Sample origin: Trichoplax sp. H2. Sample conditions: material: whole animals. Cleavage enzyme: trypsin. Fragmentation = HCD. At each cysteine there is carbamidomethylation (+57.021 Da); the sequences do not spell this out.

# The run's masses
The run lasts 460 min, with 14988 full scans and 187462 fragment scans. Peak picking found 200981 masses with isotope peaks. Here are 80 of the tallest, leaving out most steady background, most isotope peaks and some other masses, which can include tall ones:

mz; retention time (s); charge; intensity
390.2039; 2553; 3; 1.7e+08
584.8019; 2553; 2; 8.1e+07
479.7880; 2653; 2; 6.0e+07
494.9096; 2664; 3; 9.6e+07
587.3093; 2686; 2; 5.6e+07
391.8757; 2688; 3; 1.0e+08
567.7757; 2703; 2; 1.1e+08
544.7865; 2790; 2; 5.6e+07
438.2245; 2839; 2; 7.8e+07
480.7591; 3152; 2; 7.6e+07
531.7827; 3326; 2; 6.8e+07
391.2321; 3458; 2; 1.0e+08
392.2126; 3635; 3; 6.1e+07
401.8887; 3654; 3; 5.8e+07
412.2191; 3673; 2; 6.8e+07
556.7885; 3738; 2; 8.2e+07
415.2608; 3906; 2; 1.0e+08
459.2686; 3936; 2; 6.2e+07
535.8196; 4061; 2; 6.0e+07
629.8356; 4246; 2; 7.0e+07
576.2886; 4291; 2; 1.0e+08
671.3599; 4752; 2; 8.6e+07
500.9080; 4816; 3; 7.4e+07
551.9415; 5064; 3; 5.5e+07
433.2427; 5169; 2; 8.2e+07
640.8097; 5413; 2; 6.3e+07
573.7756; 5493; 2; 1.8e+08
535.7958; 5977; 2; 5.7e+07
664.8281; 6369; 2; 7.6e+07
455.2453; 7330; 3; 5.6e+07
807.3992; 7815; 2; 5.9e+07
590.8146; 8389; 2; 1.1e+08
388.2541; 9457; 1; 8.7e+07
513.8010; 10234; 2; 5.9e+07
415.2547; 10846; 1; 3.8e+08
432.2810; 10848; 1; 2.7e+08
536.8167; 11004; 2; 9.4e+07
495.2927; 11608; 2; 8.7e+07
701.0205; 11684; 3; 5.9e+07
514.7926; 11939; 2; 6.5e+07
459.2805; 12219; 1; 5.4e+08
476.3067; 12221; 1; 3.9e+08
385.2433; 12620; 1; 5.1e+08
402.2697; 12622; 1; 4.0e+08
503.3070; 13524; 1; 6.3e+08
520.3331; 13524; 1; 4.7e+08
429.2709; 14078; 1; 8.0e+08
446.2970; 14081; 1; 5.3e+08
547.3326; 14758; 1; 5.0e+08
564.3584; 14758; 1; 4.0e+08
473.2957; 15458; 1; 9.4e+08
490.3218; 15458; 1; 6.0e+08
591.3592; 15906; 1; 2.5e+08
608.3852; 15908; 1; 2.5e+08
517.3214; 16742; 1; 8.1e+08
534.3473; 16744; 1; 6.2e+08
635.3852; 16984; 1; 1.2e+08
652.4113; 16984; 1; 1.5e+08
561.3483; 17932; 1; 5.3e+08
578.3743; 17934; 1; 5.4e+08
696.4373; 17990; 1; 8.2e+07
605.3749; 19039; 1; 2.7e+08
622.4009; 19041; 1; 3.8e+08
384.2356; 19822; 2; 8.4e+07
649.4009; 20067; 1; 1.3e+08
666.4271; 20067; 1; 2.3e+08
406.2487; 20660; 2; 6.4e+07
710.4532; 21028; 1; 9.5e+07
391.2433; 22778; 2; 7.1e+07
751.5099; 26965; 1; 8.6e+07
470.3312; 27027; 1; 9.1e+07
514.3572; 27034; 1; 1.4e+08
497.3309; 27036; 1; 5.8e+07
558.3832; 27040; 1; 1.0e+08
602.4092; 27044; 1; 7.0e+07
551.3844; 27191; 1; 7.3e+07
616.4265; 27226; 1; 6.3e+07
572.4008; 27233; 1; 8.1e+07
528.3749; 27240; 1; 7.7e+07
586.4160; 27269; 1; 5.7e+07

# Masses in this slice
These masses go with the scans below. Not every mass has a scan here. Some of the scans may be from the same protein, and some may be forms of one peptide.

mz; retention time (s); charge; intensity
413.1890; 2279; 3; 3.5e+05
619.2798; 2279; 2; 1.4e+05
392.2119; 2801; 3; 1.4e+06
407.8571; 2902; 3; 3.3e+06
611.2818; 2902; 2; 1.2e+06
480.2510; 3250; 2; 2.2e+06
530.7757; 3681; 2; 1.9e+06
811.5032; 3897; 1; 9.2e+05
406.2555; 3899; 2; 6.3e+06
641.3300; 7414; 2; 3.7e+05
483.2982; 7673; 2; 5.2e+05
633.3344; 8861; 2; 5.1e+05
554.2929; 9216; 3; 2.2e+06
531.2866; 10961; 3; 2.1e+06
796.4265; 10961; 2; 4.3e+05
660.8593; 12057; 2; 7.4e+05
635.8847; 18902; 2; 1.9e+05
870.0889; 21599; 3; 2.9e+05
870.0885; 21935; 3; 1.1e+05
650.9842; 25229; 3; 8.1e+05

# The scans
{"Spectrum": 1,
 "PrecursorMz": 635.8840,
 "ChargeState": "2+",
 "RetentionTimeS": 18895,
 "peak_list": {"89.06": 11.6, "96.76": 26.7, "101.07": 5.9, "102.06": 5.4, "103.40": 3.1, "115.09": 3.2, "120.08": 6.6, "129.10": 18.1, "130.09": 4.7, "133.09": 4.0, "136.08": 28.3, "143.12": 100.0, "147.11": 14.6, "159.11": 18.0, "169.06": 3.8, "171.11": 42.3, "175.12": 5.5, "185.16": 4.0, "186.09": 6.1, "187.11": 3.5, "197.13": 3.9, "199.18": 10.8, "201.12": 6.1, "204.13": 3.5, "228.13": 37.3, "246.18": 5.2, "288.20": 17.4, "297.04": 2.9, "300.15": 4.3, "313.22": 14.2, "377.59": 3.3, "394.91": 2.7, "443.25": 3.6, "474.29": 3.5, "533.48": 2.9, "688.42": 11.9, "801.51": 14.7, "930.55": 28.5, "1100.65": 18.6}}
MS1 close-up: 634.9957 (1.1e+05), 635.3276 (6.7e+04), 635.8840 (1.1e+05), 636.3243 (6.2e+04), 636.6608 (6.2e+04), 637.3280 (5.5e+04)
Candidates:
#1 AVGIELLTDIVK: 99%
From: Aminopeptidase (TRIADDRAFT_22803, B3RRX5, Trichoplax adhaerens)
Peak labels:
* 102.06 = E immonium
* 129.10 = y1-H2O
* 130.09 = y1-NH3
* 143.12 = a2
* 147.11 = y1
* 171.11 = b2
* 228.13 = b3
* 246.18 = y2
* 300.15 = internal-GIE
* 443.25 = internal-LLTD
* 474.29 = y4
* 688.42 = y6
* 801.51 = y7
* 930.55 = y8
* 1100.65 = y10

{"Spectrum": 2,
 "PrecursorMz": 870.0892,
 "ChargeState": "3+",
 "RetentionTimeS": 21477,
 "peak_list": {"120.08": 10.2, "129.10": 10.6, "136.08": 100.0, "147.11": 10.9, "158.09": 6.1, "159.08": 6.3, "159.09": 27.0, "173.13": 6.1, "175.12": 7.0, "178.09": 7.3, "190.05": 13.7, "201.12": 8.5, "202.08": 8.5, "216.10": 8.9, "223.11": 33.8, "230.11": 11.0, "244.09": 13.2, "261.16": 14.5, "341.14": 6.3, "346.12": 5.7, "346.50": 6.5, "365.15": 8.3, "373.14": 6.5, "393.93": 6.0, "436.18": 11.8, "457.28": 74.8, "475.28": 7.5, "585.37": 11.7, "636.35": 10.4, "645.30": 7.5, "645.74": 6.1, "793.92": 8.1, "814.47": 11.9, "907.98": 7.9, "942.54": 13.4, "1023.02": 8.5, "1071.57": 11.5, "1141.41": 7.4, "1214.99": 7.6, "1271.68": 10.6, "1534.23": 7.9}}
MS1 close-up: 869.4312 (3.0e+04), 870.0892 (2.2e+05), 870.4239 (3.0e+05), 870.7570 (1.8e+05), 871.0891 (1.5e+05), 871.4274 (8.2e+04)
Candidates:
#1 YSNAQTEDLWESLEGATQKPVNK: 99%
From: Aminopeptidase (TRIADDRAFT_22803, B3RRX5, Trichoplax adhaerens)
Peak labels:
* 129.10 = y1-H2O
* 136.08 = Y immonium
* 147.11 = y1
* 159.09 = W immonium
* 173.13 = internal-SL-CO
* 201.12 = internal-SL
* 202.08 = internal-SN
* 223.11 = a2
* 230.11 = internal-QT
* 261.16 = y2
* 365.15 = b3
* 436.18 = b4
* 457.28 = y4
* 585.37 = y5
* 636.35 = y12 2+
* 793.92 = y14 2+
* 814.47 = y7
* 907.98 = y16 2+
* 942.54 = y9
* 1023.02 = y18 2+
* 1071.57 = y10
* 1271.68 = y12

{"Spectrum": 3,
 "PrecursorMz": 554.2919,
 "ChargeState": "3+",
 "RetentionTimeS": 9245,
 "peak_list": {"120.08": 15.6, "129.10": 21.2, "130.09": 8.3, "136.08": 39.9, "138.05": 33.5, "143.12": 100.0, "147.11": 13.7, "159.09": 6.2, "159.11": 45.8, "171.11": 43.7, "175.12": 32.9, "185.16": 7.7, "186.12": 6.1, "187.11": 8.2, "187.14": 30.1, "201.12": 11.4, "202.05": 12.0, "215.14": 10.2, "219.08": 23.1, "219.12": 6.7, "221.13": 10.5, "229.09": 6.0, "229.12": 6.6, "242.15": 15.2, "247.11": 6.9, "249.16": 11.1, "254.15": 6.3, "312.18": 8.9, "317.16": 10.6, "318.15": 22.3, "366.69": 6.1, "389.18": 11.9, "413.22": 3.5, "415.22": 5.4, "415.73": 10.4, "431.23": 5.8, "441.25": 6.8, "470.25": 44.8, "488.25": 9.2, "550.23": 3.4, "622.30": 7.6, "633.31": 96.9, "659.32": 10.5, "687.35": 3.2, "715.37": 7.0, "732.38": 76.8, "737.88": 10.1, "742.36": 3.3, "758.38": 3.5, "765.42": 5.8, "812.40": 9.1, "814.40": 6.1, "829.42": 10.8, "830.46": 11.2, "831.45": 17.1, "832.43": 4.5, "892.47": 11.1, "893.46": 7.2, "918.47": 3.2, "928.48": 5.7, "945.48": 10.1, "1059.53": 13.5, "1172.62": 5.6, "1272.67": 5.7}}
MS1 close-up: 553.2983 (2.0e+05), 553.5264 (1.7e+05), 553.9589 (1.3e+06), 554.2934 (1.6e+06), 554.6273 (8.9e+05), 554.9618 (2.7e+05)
Candidates:
#1 AVAM(+15.99)VLNNVVYGTHR isolated at M+1: 90%
From: Metallo-beta-lactamase domain-containing protein (TRIADDRAFT_37642, B3RTI2, Trichoplax adhaerens)
Peak labels:
* 136.08 = Y immonium
* 143.12 = a2
* 171.11 = b2
* 175.12 = y1
* 219.08 = internal-AM(+15.99)
* 219.12 = internal-M(+15.99)V-CO
* 229.09 = internal-NN
* 242.15 = b3
* 247.11 = internal-M(+15.99)V
* 312.18 = y2
* 317.16 = y5 2+
* 318.15 = internal-VAM(+15.99)
* 366.69 = y6 2+
* 389.18 = b4
* 413.22 = y3
* 431.23 = internal-AM(+15.99)VL
* 441.25 = internal-VLNN
* 470.25 = y4
* 488.25 = b5
* 633.31 = y5
* 732.38 = y6
* 765.42 = b8-CH4SO
* 812.40 = b8-NH3
* 829.42 = b8
* 831.45 = y7
* 928.48 = b9
* 945.48 = y8
* 1059.53 = y9
* 1172.62 = y10

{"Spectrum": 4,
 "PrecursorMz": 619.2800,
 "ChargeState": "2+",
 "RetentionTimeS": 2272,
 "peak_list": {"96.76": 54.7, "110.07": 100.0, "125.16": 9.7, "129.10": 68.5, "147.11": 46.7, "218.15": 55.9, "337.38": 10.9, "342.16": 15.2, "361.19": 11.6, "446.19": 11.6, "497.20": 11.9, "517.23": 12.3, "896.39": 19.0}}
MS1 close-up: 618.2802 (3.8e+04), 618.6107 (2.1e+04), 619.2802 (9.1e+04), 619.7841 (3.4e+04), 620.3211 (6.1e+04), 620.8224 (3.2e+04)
Candidates:
#1 FGHTETM(+15.99)AEAK: 99%
From: Aminopeptidase (TRIADDRAFT_22803, B3RRX5, Trichoplax adhaerens)
Peak labels:
* 110.07 = H immonium
* 129.10 = y1-H2O
* 147.11 = y1
* 218.15 = y2
* 342.16 = b3
* 446.19 = b8 2+
* 517.23 = y9 2+
* 896.39 = y8

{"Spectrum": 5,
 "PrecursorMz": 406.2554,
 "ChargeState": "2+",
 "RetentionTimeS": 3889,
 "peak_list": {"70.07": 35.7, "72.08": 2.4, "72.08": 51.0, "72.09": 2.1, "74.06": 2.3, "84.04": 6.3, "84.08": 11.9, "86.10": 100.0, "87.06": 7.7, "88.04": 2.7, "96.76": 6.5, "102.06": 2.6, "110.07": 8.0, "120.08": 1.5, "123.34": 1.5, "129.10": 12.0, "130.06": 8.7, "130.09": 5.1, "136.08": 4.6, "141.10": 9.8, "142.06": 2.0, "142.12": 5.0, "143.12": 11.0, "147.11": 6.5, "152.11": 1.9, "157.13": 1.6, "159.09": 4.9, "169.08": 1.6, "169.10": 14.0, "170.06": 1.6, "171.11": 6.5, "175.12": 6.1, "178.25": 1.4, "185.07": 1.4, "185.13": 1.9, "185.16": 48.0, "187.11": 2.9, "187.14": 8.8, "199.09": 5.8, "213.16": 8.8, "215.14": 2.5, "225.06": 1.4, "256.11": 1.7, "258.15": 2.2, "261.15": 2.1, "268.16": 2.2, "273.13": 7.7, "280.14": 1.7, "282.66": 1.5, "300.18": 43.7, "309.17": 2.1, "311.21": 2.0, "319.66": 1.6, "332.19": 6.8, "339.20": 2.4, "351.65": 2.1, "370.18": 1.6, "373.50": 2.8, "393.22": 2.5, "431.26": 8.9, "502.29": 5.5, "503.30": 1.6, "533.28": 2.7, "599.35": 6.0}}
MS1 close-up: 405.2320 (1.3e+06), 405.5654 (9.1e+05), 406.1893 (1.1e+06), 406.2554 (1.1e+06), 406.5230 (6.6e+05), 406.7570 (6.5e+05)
Candidates:
#1 LVPAVANK: 99%
From: Aminopeptidase (TRIADDRAFT_22803, B3RRX5, Trichoplax adhaerens)
Peak labels:
* 70.07 = P immonium
* 72.08 = V immonium
* 84.08 = K-NH3 immonium
* 86.10 = L/I immonium
* 87.06 = N immonium
* 129.10 = y1-H2O
* 130.09 = y1-NH3
* 141.10 = internal-PA-CO
* 143.12 = internal-AV-CO
* 147.11 = y1
* 169.10 = internal-PA
* 171.11 = internal-AV
* 185.16 = a2
* 213.16 = b2
* 261.15 = y2
* 268.16 = internal-VPA
* 300.18 = y6 2+
* 332.19 = y3
* 339.20 = internal-PAVA
* 431.26 = y4
* 502.29 = y5
* 599.35 = y6

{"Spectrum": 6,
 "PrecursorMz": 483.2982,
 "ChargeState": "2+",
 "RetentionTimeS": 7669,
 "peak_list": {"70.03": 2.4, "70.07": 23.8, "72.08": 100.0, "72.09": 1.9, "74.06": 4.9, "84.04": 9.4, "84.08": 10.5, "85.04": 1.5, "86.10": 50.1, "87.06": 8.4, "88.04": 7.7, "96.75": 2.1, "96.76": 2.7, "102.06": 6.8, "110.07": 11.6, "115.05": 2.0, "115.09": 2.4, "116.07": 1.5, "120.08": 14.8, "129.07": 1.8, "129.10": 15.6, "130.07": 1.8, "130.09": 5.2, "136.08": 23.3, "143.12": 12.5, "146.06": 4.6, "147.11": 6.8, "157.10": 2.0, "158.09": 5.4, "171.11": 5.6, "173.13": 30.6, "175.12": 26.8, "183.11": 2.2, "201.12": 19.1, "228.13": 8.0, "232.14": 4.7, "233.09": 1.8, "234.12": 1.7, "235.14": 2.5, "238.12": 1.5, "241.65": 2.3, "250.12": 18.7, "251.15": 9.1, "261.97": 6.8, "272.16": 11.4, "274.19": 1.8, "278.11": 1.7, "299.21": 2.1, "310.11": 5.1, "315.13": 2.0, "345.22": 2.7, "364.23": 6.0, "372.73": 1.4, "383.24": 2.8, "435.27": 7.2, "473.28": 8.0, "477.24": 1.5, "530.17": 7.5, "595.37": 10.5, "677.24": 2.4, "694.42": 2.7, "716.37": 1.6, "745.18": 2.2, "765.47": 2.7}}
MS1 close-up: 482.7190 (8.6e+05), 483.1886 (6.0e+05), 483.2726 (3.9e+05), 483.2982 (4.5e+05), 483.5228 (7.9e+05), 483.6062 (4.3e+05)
Candidates:
#1 SLAVLHLGR: 99%
From: Aminopeptidase (TRIADDRAFT_22803, B3RRX5, Trichoplax adhaerens)
Peak labels:
* 72.08 = V immonium
* 86.10 = L/I immonium
* 110.07 = H immonium
* 143.12 = internal-AV-CO
* 158.09 = y1-NH3
* 171.11 = internal-AV
* 173.13 = a2
* 175.12 = y1
* 183.11 = b2-H2O
* 201.12 = b2
* 232.14 = y2
* 241.65 = y4 2+
* 251.15 = internal-LH
* 272.16 = b3
* 345.22 = y3
* 364.23 = internal-LHL
* 383.24 = y7 2+
* 595.37 = y5
* 765.47 = y7

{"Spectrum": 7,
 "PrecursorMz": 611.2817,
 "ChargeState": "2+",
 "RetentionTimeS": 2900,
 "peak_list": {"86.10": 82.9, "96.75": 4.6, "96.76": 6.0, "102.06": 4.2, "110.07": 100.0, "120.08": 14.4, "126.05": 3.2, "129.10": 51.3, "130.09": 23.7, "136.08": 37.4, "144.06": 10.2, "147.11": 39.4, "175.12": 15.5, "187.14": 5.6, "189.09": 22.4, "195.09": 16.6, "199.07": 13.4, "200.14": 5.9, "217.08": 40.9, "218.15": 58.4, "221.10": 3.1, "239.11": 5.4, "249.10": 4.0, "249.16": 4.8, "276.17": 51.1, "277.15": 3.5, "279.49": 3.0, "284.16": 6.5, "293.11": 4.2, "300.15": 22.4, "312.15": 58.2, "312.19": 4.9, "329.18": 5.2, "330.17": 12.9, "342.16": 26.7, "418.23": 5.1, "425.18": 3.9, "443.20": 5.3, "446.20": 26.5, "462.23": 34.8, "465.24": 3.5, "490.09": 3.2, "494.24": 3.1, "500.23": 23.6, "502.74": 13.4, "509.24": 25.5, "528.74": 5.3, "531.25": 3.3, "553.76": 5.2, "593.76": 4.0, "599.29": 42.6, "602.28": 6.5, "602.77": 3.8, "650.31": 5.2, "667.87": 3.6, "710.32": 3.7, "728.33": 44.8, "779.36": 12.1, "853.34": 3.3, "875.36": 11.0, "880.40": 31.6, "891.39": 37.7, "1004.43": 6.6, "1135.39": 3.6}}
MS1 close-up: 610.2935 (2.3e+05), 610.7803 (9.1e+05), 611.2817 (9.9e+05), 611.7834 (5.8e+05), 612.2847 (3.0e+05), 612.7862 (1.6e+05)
Against scan 4, this peptide measures about 16.00 Da lighter. Shared peaks include scan 4's b3, y1 and y2. Shifted by that mass, divided by the ion's charge: that scan's y8 to 880.40, y9 2+ to 509.24.
Candidates:
#1 FGHTETMAEAK: 99%
From: Aminopeptidase (TRIADDRAFT_22803, B3RRX5, Trichoplax adhaerens)
Peak labels:
* 102.06 = E immonium
* 110.07 = H immonium
* 120.08 = F immonium
* 129.10 = y1-H2O
* 130.09 = y1-NH3
* 147.11 = y1
* 200.14 = y2-H2O
* 218.15 = y2
* 329.18 = y3-H2O
* 330.17 = y3-NH3
* 342.16 = b3
* 418.23 = y4
* 443.20 = b4
* 500.23 = y9-H2O 2+
* 509.24 = y9 2+
* 528.74 = y10-H2O 2+
* 602.28 = parent-H2O 2+
* 602.77 = parent-NH3 2+
* 650.31 = y6
* 779.36 = y7
* 875.36 = b8
* 880.40 = y8
Looks chimeric with: DTLYEHGETR (2+), giving y1 175.12, b2 217.08, y2 276.17, y4 462.23, y5 599.29, y6 728.33, y7 891.39

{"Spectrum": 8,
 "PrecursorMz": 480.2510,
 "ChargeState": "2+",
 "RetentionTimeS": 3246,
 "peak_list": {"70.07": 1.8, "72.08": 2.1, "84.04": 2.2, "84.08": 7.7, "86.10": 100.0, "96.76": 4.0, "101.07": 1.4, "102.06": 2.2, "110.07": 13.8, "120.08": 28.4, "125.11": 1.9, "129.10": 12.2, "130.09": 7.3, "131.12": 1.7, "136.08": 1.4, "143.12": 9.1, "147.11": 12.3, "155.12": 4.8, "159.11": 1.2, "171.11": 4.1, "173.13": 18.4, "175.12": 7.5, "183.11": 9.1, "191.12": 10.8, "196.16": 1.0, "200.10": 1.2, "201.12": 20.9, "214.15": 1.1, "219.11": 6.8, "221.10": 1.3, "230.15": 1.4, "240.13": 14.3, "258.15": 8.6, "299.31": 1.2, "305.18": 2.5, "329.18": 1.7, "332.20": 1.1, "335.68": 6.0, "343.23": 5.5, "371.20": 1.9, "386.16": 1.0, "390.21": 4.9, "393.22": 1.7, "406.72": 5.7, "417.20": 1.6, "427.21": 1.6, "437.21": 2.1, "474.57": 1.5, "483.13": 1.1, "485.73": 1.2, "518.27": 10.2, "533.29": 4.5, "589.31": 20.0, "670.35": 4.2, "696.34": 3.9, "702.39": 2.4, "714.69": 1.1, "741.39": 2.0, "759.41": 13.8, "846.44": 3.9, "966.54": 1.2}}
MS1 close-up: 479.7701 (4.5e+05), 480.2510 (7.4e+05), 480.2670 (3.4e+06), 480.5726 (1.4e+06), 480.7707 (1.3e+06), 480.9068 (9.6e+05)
Candidates:
#1 FAAHLDGTK: 99%
From: Aminopeptidase (TRIADDRAFT_22803, B3RRX5, Trichoplax adhaerens)
Peak labels:
* 84.08 = K-NH3 immonium
* 86.10 = L/I immonium
* 110.07 = H immonium
* 120.08 = F immonium
* 129.10 = y1-H2O
* 130.09 = y1-NH3
* 147.11 = y1
* 191.12 = a2
* 219.11 = b2
* 230.15 = y2-H2O
* 258.15 = y5-H2O 2+
* 305.18 = y3
* 335.68 = y6 2+
* 371.20 = y7 2+
* 393.22 = internal-AAHL
* 406.72 = y8 2+
* 427.21 = b4
* 437.21 = internal-AHLD
* 533.29 = y5
* 670.35 = y6
* 741.39 = y7

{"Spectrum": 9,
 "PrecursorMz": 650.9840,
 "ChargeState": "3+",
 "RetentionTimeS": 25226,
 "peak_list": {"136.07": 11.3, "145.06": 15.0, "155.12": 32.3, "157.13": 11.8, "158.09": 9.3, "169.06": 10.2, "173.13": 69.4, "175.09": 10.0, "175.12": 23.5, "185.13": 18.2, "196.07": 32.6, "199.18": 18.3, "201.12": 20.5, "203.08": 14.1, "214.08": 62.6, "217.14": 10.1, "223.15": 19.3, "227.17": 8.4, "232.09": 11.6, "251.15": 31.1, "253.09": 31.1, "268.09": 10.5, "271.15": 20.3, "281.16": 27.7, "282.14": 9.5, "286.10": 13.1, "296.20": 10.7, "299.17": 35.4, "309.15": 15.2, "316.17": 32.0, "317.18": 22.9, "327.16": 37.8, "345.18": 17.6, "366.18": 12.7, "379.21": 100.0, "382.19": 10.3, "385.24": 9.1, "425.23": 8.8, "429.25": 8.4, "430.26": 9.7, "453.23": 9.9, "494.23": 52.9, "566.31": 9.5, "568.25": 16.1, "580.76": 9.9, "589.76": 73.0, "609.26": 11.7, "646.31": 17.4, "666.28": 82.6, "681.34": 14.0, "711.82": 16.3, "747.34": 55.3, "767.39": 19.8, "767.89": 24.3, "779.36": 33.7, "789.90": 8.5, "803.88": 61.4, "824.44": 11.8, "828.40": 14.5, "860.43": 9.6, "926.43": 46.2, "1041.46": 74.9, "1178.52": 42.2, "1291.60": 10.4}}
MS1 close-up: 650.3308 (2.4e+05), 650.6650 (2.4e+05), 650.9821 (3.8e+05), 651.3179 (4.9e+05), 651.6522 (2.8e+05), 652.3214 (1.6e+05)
Candidates:
#1 GSSIIAMLHDFLGDDGFR: 99%
From: Aminopeptidase (TRIADDRAFT_22803, B3RRX5, Trichoplax adhaerens)
Peak labels:
* 145.06 = b2
* 157.13 = internal-IA-CO
* 158.09 = y1-NH3
* 173.13 = internal-SI-CO
* 175.09 = internal-AM-CO
* 175.12 = y1
* 185.13 = internal-IA
* 199.18 = internal-II-CO
* 201.12 = internal-SI
* 203.08 = internal-AM
* 214.08 = b3-H2O
* 223.15 = internal-LH-CO
* 227.17 = internal-II
* 232.09 = b3
* 251.15 = internal-LH
* 253.09 = internal-HD
* 316.17 = internal-IAM
* 317.18 = a4
* 327.16 = b4-H2O
* 345.18 = b4
* 366.18 = internal-LHD
* 379.21 = y3
* 382.19 = internal-MLH
* 385.24 = internal-SIIA
* 429.25 = internal-IIAM
* 453.23 = internal-AMLH
* 494.23 = y4
* 580.76 = y10-H2O 2+
* 589.76 = y10 2+
* 609.26 = y5
* 646.31 = y11 2+
* 666.28 = y6
* 711.82 = y12 2+
* 747.34 = y13 2+
* 779.36 = y7
* 803.88 = y14 2+
* 860.43 = y15 2+
* 926.43 = y8
* 1041.46 = y9
* 1178.52 = y10
* 1291.60 = y11

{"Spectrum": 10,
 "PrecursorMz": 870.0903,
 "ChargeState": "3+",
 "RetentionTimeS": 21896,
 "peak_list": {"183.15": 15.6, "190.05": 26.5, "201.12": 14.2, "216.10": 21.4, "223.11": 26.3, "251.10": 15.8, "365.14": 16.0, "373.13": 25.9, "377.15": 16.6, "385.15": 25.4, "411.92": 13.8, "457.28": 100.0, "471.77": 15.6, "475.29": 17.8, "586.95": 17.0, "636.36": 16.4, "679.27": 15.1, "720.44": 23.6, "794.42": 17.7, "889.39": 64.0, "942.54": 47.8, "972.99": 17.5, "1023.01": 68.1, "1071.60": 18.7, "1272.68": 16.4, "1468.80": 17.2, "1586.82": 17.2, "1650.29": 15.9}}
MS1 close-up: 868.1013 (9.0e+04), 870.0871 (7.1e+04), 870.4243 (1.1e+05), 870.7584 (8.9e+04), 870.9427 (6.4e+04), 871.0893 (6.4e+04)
The same precursor as scan 2, but 7 min later. Recurring here: that scan's b3, y4, y9, y12 2+ and y18 2+.
Candidates:
#1 YSNAQTEDLWESLEGATQKPVNK: 90%
From: Aminopeptidase (TRIADDRAFT_22803, B3RRX5, Trichoplax adhaerens)
Peak labels:
* 201.12 = internal-SL
* 223.11 = a2
* 251.10 = b2
* 365.14 = b3
* 457.28 = y4
* 471.77 = y9 2+
* 636.36 = y12 2+
* 942.54 = y9
* 1023.01 = y18 2+
* 1071.60 = y10
* 1586.82 = y14

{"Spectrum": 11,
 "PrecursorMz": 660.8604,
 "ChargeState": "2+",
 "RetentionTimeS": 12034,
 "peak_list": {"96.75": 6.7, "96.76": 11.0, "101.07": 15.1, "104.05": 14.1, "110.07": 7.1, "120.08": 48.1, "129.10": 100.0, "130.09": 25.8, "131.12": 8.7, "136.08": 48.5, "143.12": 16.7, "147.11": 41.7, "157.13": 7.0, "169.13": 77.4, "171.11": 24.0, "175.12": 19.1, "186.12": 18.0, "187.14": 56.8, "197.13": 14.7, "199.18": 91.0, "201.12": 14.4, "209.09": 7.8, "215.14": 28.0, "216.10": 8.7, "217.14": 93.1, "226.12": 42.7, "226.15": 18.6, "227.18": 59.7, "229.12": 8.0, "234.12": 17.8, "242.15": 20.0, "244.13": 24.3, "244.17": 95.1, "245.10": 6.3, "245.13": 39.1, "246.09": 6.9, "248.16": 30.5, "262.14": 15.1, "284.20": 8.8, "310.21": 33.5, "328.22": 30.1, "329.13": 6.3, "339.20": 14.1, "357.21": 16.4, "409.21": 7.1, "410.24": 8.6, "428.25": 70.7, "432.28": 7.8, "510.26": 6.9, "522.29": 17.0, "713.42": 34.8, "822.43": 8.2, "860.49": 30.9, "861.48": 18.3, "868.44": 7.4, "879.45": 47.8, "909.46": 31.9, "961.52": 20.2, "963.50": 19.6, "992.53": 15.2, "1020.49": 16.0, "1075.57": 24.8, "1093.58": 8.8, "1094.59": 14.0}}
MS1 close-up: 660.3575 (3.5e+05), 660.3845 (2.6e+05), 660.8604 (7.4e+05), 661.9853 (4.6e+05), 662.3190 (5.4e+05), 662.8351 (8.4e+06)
Candidates:
#1 LGLQNDTFALTK: 95%
From: Aminopeptidase (TRIADDRAFT_22803, B3RRX5, Trichoplax adhaerens)
Peak labels:
* 101.07 = Q immonium
* 120.08 = F immonium
* 129.10 = y1-H2O
* 130.09 = y1-NH3
* 143.12 = a2
* 147.11 = y1
* 171.11 = b2
* 248.16 = y2
* 284.20 = b3
* 432.28 = y4
* 510.26 = y9-H2O 2+
* 909.46 = y8
* 1020.49 = y9-NH3

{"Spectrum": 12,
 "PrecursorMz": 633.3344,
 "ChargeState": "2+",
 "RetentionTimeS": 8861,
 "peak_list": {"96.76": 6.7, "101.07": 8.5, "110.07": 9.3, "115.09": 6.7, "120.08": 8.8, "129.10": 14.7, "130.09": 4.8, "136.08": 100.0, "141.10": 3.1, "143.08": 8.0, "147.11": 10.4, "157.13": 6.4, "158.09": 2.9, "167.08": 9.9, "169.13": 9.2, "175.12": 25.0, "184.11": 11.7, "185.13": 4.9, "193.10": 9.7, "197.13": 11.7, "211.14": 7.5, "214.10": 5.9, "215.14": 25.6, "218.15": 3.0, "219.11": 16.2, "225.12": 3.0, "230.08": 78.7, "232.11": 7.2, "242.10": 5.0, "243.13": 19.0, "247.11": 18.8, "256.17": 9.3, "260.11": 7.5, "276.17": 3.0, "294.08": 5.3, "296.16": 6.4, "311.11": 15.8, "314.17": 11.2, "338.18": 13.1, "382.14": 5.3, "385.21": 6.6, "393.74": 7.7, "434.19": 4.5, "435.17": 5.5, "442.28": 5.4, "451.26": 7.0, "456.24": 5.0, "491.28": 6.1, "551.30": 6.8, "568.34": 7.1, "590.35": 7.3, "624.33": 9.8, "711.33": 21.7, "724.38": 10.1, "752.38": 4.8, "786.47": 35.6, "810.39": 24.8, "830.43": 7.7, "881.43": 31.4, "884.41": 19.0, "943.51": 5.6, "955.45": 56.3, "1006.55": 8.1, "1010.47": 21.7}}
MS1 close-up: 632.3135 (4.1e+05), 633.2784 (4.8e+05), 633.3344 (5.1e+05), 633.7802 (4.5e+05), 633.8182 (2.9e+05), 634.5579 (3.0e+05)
Candidates:
#1 QMGYPVVSVSAK: 99%
From: Aminopeptidase (TRIADDRAFT_22803, B3RRX5, Trichoplax adhaerens)
Peak labels:
* 101.07 = a1
* 129.10 = y1-H2O
* 130.09 = y1-NH3
* 136.08 = Y immonium
* 147.11 = y1
* 218.15 = y2
* 232.11 = a2
* 242.10 = b2-H2O
* 260.11 = b2
* 393.74 = y8 2+
* 491.28 = y5
* 590.35 = y6
* 624.33 = parent-H2O 2+
* 786.47 = y8
* 1006.55 = y10
Looks chimeric with: AAIEAVCFQTR (2+), giving b2 143.08, y1 175.12, b3 256.17, y2 276.17, b4 385.21, b5 456.24, y4 551.30, y5 711.33, y6 810.39, y7 881.43, y8 1010.47

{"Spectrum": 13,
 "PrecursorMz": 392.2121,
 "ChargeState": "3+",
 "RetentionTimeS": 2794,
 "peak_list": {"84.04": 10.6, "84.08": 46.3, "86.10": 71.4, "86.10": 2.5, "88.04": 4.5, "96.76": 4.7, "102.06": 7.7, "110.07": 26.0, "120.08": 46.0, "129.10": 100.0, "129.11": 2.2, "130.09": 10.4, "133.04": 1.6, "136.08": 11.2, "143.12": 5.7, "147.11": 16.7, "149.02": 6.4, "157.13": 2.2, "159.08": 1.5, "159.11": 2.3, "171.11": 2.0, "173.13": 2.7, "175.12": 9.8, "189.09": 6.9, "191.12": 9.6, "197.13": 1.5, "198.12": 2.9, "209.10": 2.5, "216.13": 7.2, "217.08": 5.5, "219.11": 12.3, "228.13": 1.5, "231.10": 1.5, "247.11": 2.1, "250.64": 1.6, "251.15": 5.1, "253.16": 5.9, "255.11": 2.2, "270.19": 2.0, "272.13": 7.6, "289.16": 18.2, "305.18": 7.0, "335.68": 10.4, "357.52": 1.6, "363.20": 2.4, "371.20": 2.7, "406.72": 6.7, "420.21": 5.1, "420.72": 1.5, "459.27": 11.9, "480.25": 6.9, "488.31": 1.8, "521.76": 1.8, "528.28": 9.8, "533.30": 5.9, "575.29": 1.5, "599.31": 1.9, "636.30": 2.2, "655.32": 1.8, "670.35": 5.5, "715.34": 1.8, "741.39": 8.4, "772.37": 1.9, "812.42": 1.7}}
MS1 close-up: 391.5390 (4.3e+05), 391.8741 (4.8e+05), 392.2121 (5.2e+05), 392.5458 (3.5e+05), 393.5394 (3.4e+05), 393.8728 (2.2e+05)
Relative to scan 8, this peptide measures about 215.13 Da heavier. Recurring here: scan 8's y1, y3, y5, y6, y6 2+, y7, y7 2+ and y8 2+.
Candidates:
#1 SKFAAHLDGTK: 99%
From: Aminopeptidase (TRIADDRAFT_22803, B3RRX5, Trichoplax adhaerens)
Peak labels:
* 84.08 = K-NH3 immonium
* 86.10 = L/I immonium
* 88.04 = D immonium
* 110.07 = H immonium
* 120.08 = F immonium
* 129.10 = y1-H2O
* 130.09 = y1-NH3
* 147.11 = y1
* 159.08 = internal-GT
* 191.12 = internal-FA-CO
* 198.12 = b2-H2O
* 209.10 = internal-AH
* 216.13 = b2
* 219.11 = internal-FA
* 251.15 = internal-HL
* 305.18 = y3
* 335.68 = y6 2+
* 363.20 = b3
* 371.20 = y7 2+
* 406.72 = y8 2+
* 420.21 = y4
* 480.25 = y9 2+
* 533.30 = y5
* 670.35 = y6
* 741.39 = y7
* 812.42 = y8

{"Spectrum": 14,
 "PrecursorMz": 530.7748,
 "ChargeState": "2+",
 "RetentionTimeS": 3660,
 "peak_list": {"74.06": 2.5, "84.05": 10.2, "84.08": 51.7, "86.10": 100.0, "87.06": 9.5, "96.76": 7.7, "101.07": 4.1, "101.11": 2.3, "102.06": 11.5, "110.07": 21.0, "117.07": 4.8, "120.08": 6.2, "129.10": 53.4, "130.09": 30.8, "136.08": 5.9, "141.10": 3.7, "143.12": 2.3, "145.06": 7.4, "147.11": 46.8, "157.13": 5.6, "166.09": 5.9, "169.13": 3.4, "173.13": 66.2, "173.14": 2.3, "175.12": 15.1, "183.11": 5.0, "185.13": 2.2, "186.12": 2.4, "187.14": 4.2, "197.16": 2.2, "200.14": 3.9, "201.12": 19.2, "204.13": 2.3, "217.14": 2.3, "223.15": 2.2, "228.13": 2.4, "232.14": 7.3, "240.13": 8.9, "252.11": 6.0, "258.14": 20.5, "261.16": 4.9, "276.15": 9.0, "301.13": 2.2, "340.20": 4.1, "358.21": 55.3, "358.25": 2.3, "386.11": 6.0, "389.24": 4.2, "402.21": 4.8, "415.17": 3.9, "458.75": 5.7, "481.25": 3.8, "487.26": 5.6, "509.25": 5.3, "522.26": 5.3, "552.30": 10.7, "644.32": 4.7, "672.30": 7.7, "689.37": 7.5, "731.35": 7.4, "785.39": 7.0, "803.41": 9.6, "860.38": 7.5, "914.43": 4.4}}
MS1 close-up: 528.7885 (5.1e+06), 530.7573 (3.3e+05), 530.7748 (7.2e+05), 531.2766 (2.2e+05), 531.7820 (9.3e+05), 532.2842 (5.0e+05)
Candidates:
#1 SGLNHYLEK: 99%
From: Aminopeptidase (TRIADDRAFT_22803, B3RRX5, Trichoplax adhaerens)
Peak labels:
* 84.05 = E-H2O immonium
* 84.08 = K-NH3 immonium
* 86.10 = L/I immonium
* 87.06 = N immonium
* 101.11 = K immonium
* 102.06 = E immonium
* 110.07 = H immonium
* 117.07 = a2
* 129.10 = y1-H2O
* 130.09 = y1-NH3
* 136.08 = Y immonium
* 145.06 = b2
* 147.11 = y1
* 200.14 = internal-LN-CO
* 228.13 = internal-LN
* 240.13 = b3-H2O
* 252.11 = internal-NH
* 258.14 = b3
* 276.15 = y2
* 301.13 = internal-HY
* 389.24 = y3
* 402.21 = y6 2+
* 415.17 = internal-NHY
* 458.75 = y7 2+
* 481.25 = a5
* 487.26 = y8 2+
* 509.25 = b5
* 522.26 = parent-NH3 2+
* 552.30 = y4
* 644.32 = a6
* 672.30 = b6
* 689.37 = y5
* 785.39 = b7
* 803.41 = y6
* 914.43 = b8

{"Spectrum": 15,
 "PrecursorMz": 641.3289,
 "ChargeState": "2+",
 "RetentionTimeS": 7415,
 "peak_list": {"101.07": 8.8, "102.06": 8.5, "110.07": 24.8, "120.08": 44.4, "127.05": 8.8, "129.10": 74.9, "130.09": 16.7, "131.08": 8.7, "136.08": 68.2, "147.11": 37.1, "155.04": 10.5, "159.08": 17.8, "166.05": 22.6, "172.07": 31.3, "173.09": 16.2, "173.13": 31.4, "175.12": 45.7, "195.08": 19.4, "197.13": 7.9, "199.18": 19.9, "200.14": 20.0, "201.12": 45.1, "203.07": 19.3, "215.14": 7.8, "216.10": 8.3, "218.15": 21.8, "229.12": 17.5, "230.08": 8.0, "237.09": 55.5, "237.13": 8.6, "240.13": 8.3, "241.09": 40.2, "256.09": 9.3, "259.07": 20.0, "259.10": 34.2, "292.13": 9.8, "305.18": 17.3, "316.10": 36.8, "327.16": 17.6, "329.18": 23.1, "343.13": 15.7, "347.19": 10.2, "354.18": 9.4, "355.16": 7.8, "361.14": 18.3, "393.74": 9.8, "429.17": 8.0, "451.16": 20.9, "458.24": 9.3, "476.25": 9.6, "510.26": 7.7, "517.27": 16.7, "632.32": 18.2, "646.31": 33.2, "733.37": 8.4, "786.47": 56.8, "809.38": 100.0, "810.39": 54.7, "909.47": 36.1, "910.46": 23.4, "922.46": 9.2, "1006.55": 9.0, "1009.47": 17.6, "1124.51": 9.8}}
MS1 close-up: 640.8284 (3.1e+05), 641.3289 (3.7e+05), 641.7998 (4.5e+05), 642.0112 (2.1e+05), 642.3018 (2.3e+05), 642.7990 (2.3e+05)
Compared with scan 12, the neutral mass is about 15.99 Da heavier. The peaks in common include scan 12's y1, y2, y8, y8 2+ and y10.
Candidates:
#1 QM(+15.99)GYPVVSVSAK: 90%
#2 GNSLVNSVYEAK isolated at M+1: 5%
From: Aminopeptidase (TRIADDRAFT_22803, B3RRX5, Trichoplax adhaerens)
Peak labels (top candidate):
* 101.07 = a1
* 129.10 = y1-H2O
* 130.09 = y1-NH3
* 136.08 = Y immonium
* 147.11 = y1
* 200.14 = y2-H2O
* 201.12 = y2-NH3
* 218.15 = y2
* 259.07 = b2-NH3
* 305.18 = y3
* 316.10 = b3-NH3
* 393.74 = y8 2+
* 632.32 = parent-H2O 2+
* 786.47 = y8
* 1006.55 = y10
Looks chimeric with: ASDSLYENLDR (2+), giving b2 159.08, y1 175.12, b4 361.14, y4 517.27, y5 646.31, y6 809.38, y7 922.46

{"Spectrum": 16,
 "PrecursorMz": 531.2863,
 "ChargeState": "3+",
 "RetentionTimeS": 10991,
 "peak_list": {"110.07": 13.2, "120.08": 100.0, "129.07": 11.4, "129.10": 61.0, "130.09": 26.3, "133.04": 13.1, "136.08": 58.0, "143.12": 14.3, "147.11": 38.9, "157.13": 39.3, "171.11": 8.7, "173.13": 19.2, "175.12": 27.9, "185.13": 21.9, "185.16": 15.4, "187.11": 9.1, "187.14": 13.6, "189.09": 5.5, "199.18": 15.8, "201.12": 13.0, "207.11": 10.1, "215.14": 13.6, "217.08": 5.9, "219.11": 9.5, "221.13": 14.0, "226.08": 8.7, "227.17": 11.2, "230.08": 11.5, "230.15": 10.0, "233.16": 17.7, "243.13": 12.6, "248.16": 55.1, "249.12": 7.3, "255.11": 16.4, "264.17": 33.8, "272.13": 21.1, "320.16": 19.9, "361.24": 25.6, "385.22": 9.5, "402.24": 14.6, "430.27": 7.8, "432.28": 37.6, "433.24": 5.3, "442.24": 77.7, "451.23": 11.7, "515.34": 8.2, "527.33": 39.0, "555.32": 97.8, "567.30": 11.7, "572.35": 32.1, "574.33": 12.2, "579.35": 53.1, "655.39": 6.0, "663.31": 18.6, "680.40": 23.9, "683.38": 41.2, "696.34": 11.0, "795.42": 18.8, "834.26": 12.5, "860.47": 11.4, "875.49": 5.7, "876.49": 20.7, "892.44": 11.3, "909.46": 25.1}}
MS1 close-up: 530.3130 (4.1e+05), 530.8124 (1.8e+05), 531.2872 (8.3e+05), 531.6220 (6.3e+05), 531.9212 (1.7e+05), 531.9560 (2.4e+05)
Against scan 11, the neutral mass is about 271.13 Da heavier. Shared peaks include scan 11's y1, y2, y4 and y8. Shifted by that mass: that scan's b2 to 442.24 (b4 here), b3 to 555.32 (b5 here).
Candidates:
#1 DRLGLQNDTFALTK: 99%
From: Aminopeptidase (TRIADDRAFT_22803, B3RRX5, Trichoplax adhaerens)
Peak labels:
* 120.08 = F immonium
* 129.10 = y1-H2O
* 130.09 = y1-NH3
* 143.12 = internal-LG-CO
* 147.11 = y1
* 157.13 = internal-AL-CO
* 171.11 = internal-LG
* 185.13 = internal-AL
* 187.14 = internal-LT-CO
* 189.09 = internal-DT-CO
* 215.14 = internal-LT
* 217.08 = internal-DT
* 219.11 = internal-FA
* 221.13 = internal-TF-CO
* 230.08 = internal-ND
* 230.15 = y2-H2O
* 248.16 = y2
* 249.12 = internal-TF
* 255.11 = b2-NH3
* 272.13 = b2
* 320.16 = internal-TFA
* 361.24 = y3
* 385.22 = b3
* 432.28 = y4
* 433.24 = internal-TFAL
* 442.24 = b4
* 527.33 = a5
* 555.32 = b5
* 567.30 = y10-NH3 2+
* 579.35 = y5
* 655.39 = a6
* 680.40 = y6
* 683.38 = b6
* 795.42 = y7
* 892.44 = y8-NH3
* 909.46 = y8

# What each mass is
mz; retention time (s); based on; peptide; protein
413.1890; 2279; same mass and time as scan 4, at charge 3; FGHTETM(+15.99)AEAK; Aminopeptidase (B3RRX5)
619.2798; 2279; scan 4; FGHTETM(+15.99)AEAK; Aminopeptidase (B3RRX5)
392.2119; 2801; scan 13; SKFAAHLDGTK; Aminopeptidase (B3RRX5)
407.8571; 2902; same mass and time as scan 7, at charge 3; FGHTETMAEAK; Aminopeptidase (B3RRX5)
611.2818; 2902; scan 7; FGHTETMAEAK; Aminopeptidase (B3RRX5)
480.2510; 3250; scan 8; FAAHLDGTK; Aminopeptidase (B3RRX5)
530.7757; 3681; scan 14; SGLNHYLEK; Aminopeptidase (B3RRX5)
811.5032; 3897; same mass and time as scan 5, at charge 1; LVPAVANK; Aminopeptidase (B3RRX5)
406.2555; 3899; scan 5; LVPAVANK; Aminopeptidase (B3RRX5)
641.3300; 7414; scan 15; QM(+15.99)GYPVVSVSAK; Aminopeptidase (B3RRX5)
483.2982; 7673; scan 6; SLAVLHLGR; Aminopeptidase (B3RRX5)
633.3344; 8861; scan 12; QMGYPVVSVSAK; Aminopeptidase (B3RRX5)
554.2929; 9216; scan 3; AVAM(+15.99)VLNNVVYGTHR isolated at M+1; Metallo-beta-lactamase domain-containing protein (B3RTI2)
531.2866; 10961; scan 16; DRLGLQNDTFALTK; Aminopeptidase (B3RRX5)
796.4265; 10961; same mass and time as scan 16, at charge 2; DRLGLQNDTFALTK; Aminopeptidase (B3RRX5)
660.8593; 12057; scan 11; LGLQNDTFALTK; Aminopeptidase (B3RRX5)
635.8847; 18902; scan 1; AVGIELLTDIVK; Aminopeptidase (B3RRX5)
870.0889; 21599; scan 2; YSNAQTEDLWESLEGATQKPVNK; Aminopeptidase (B3RRX5)
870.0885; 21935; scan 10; YSNAQTEDLWESLEGATQKPVNK; Aminopeptidase (B3RRX5)
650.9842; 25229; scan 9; GSSIIAMLHDFLGDDGFR; Aminopeptidase (B3RRX5)

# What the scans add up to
- Scans 1, 2, 4, 5, 6, 7, 8, 9, 10, 11, 12, 13, 14, 15 and 16: 12 peptides of Aminopeptidase (TRIADDRAFT_22803, B3RRX5, Trichoplax adhaerens). These scans cover residues 404-430, 433-455, 463-474, 564-571, 577-590, 640-651 and 670-700 of its 881 residues.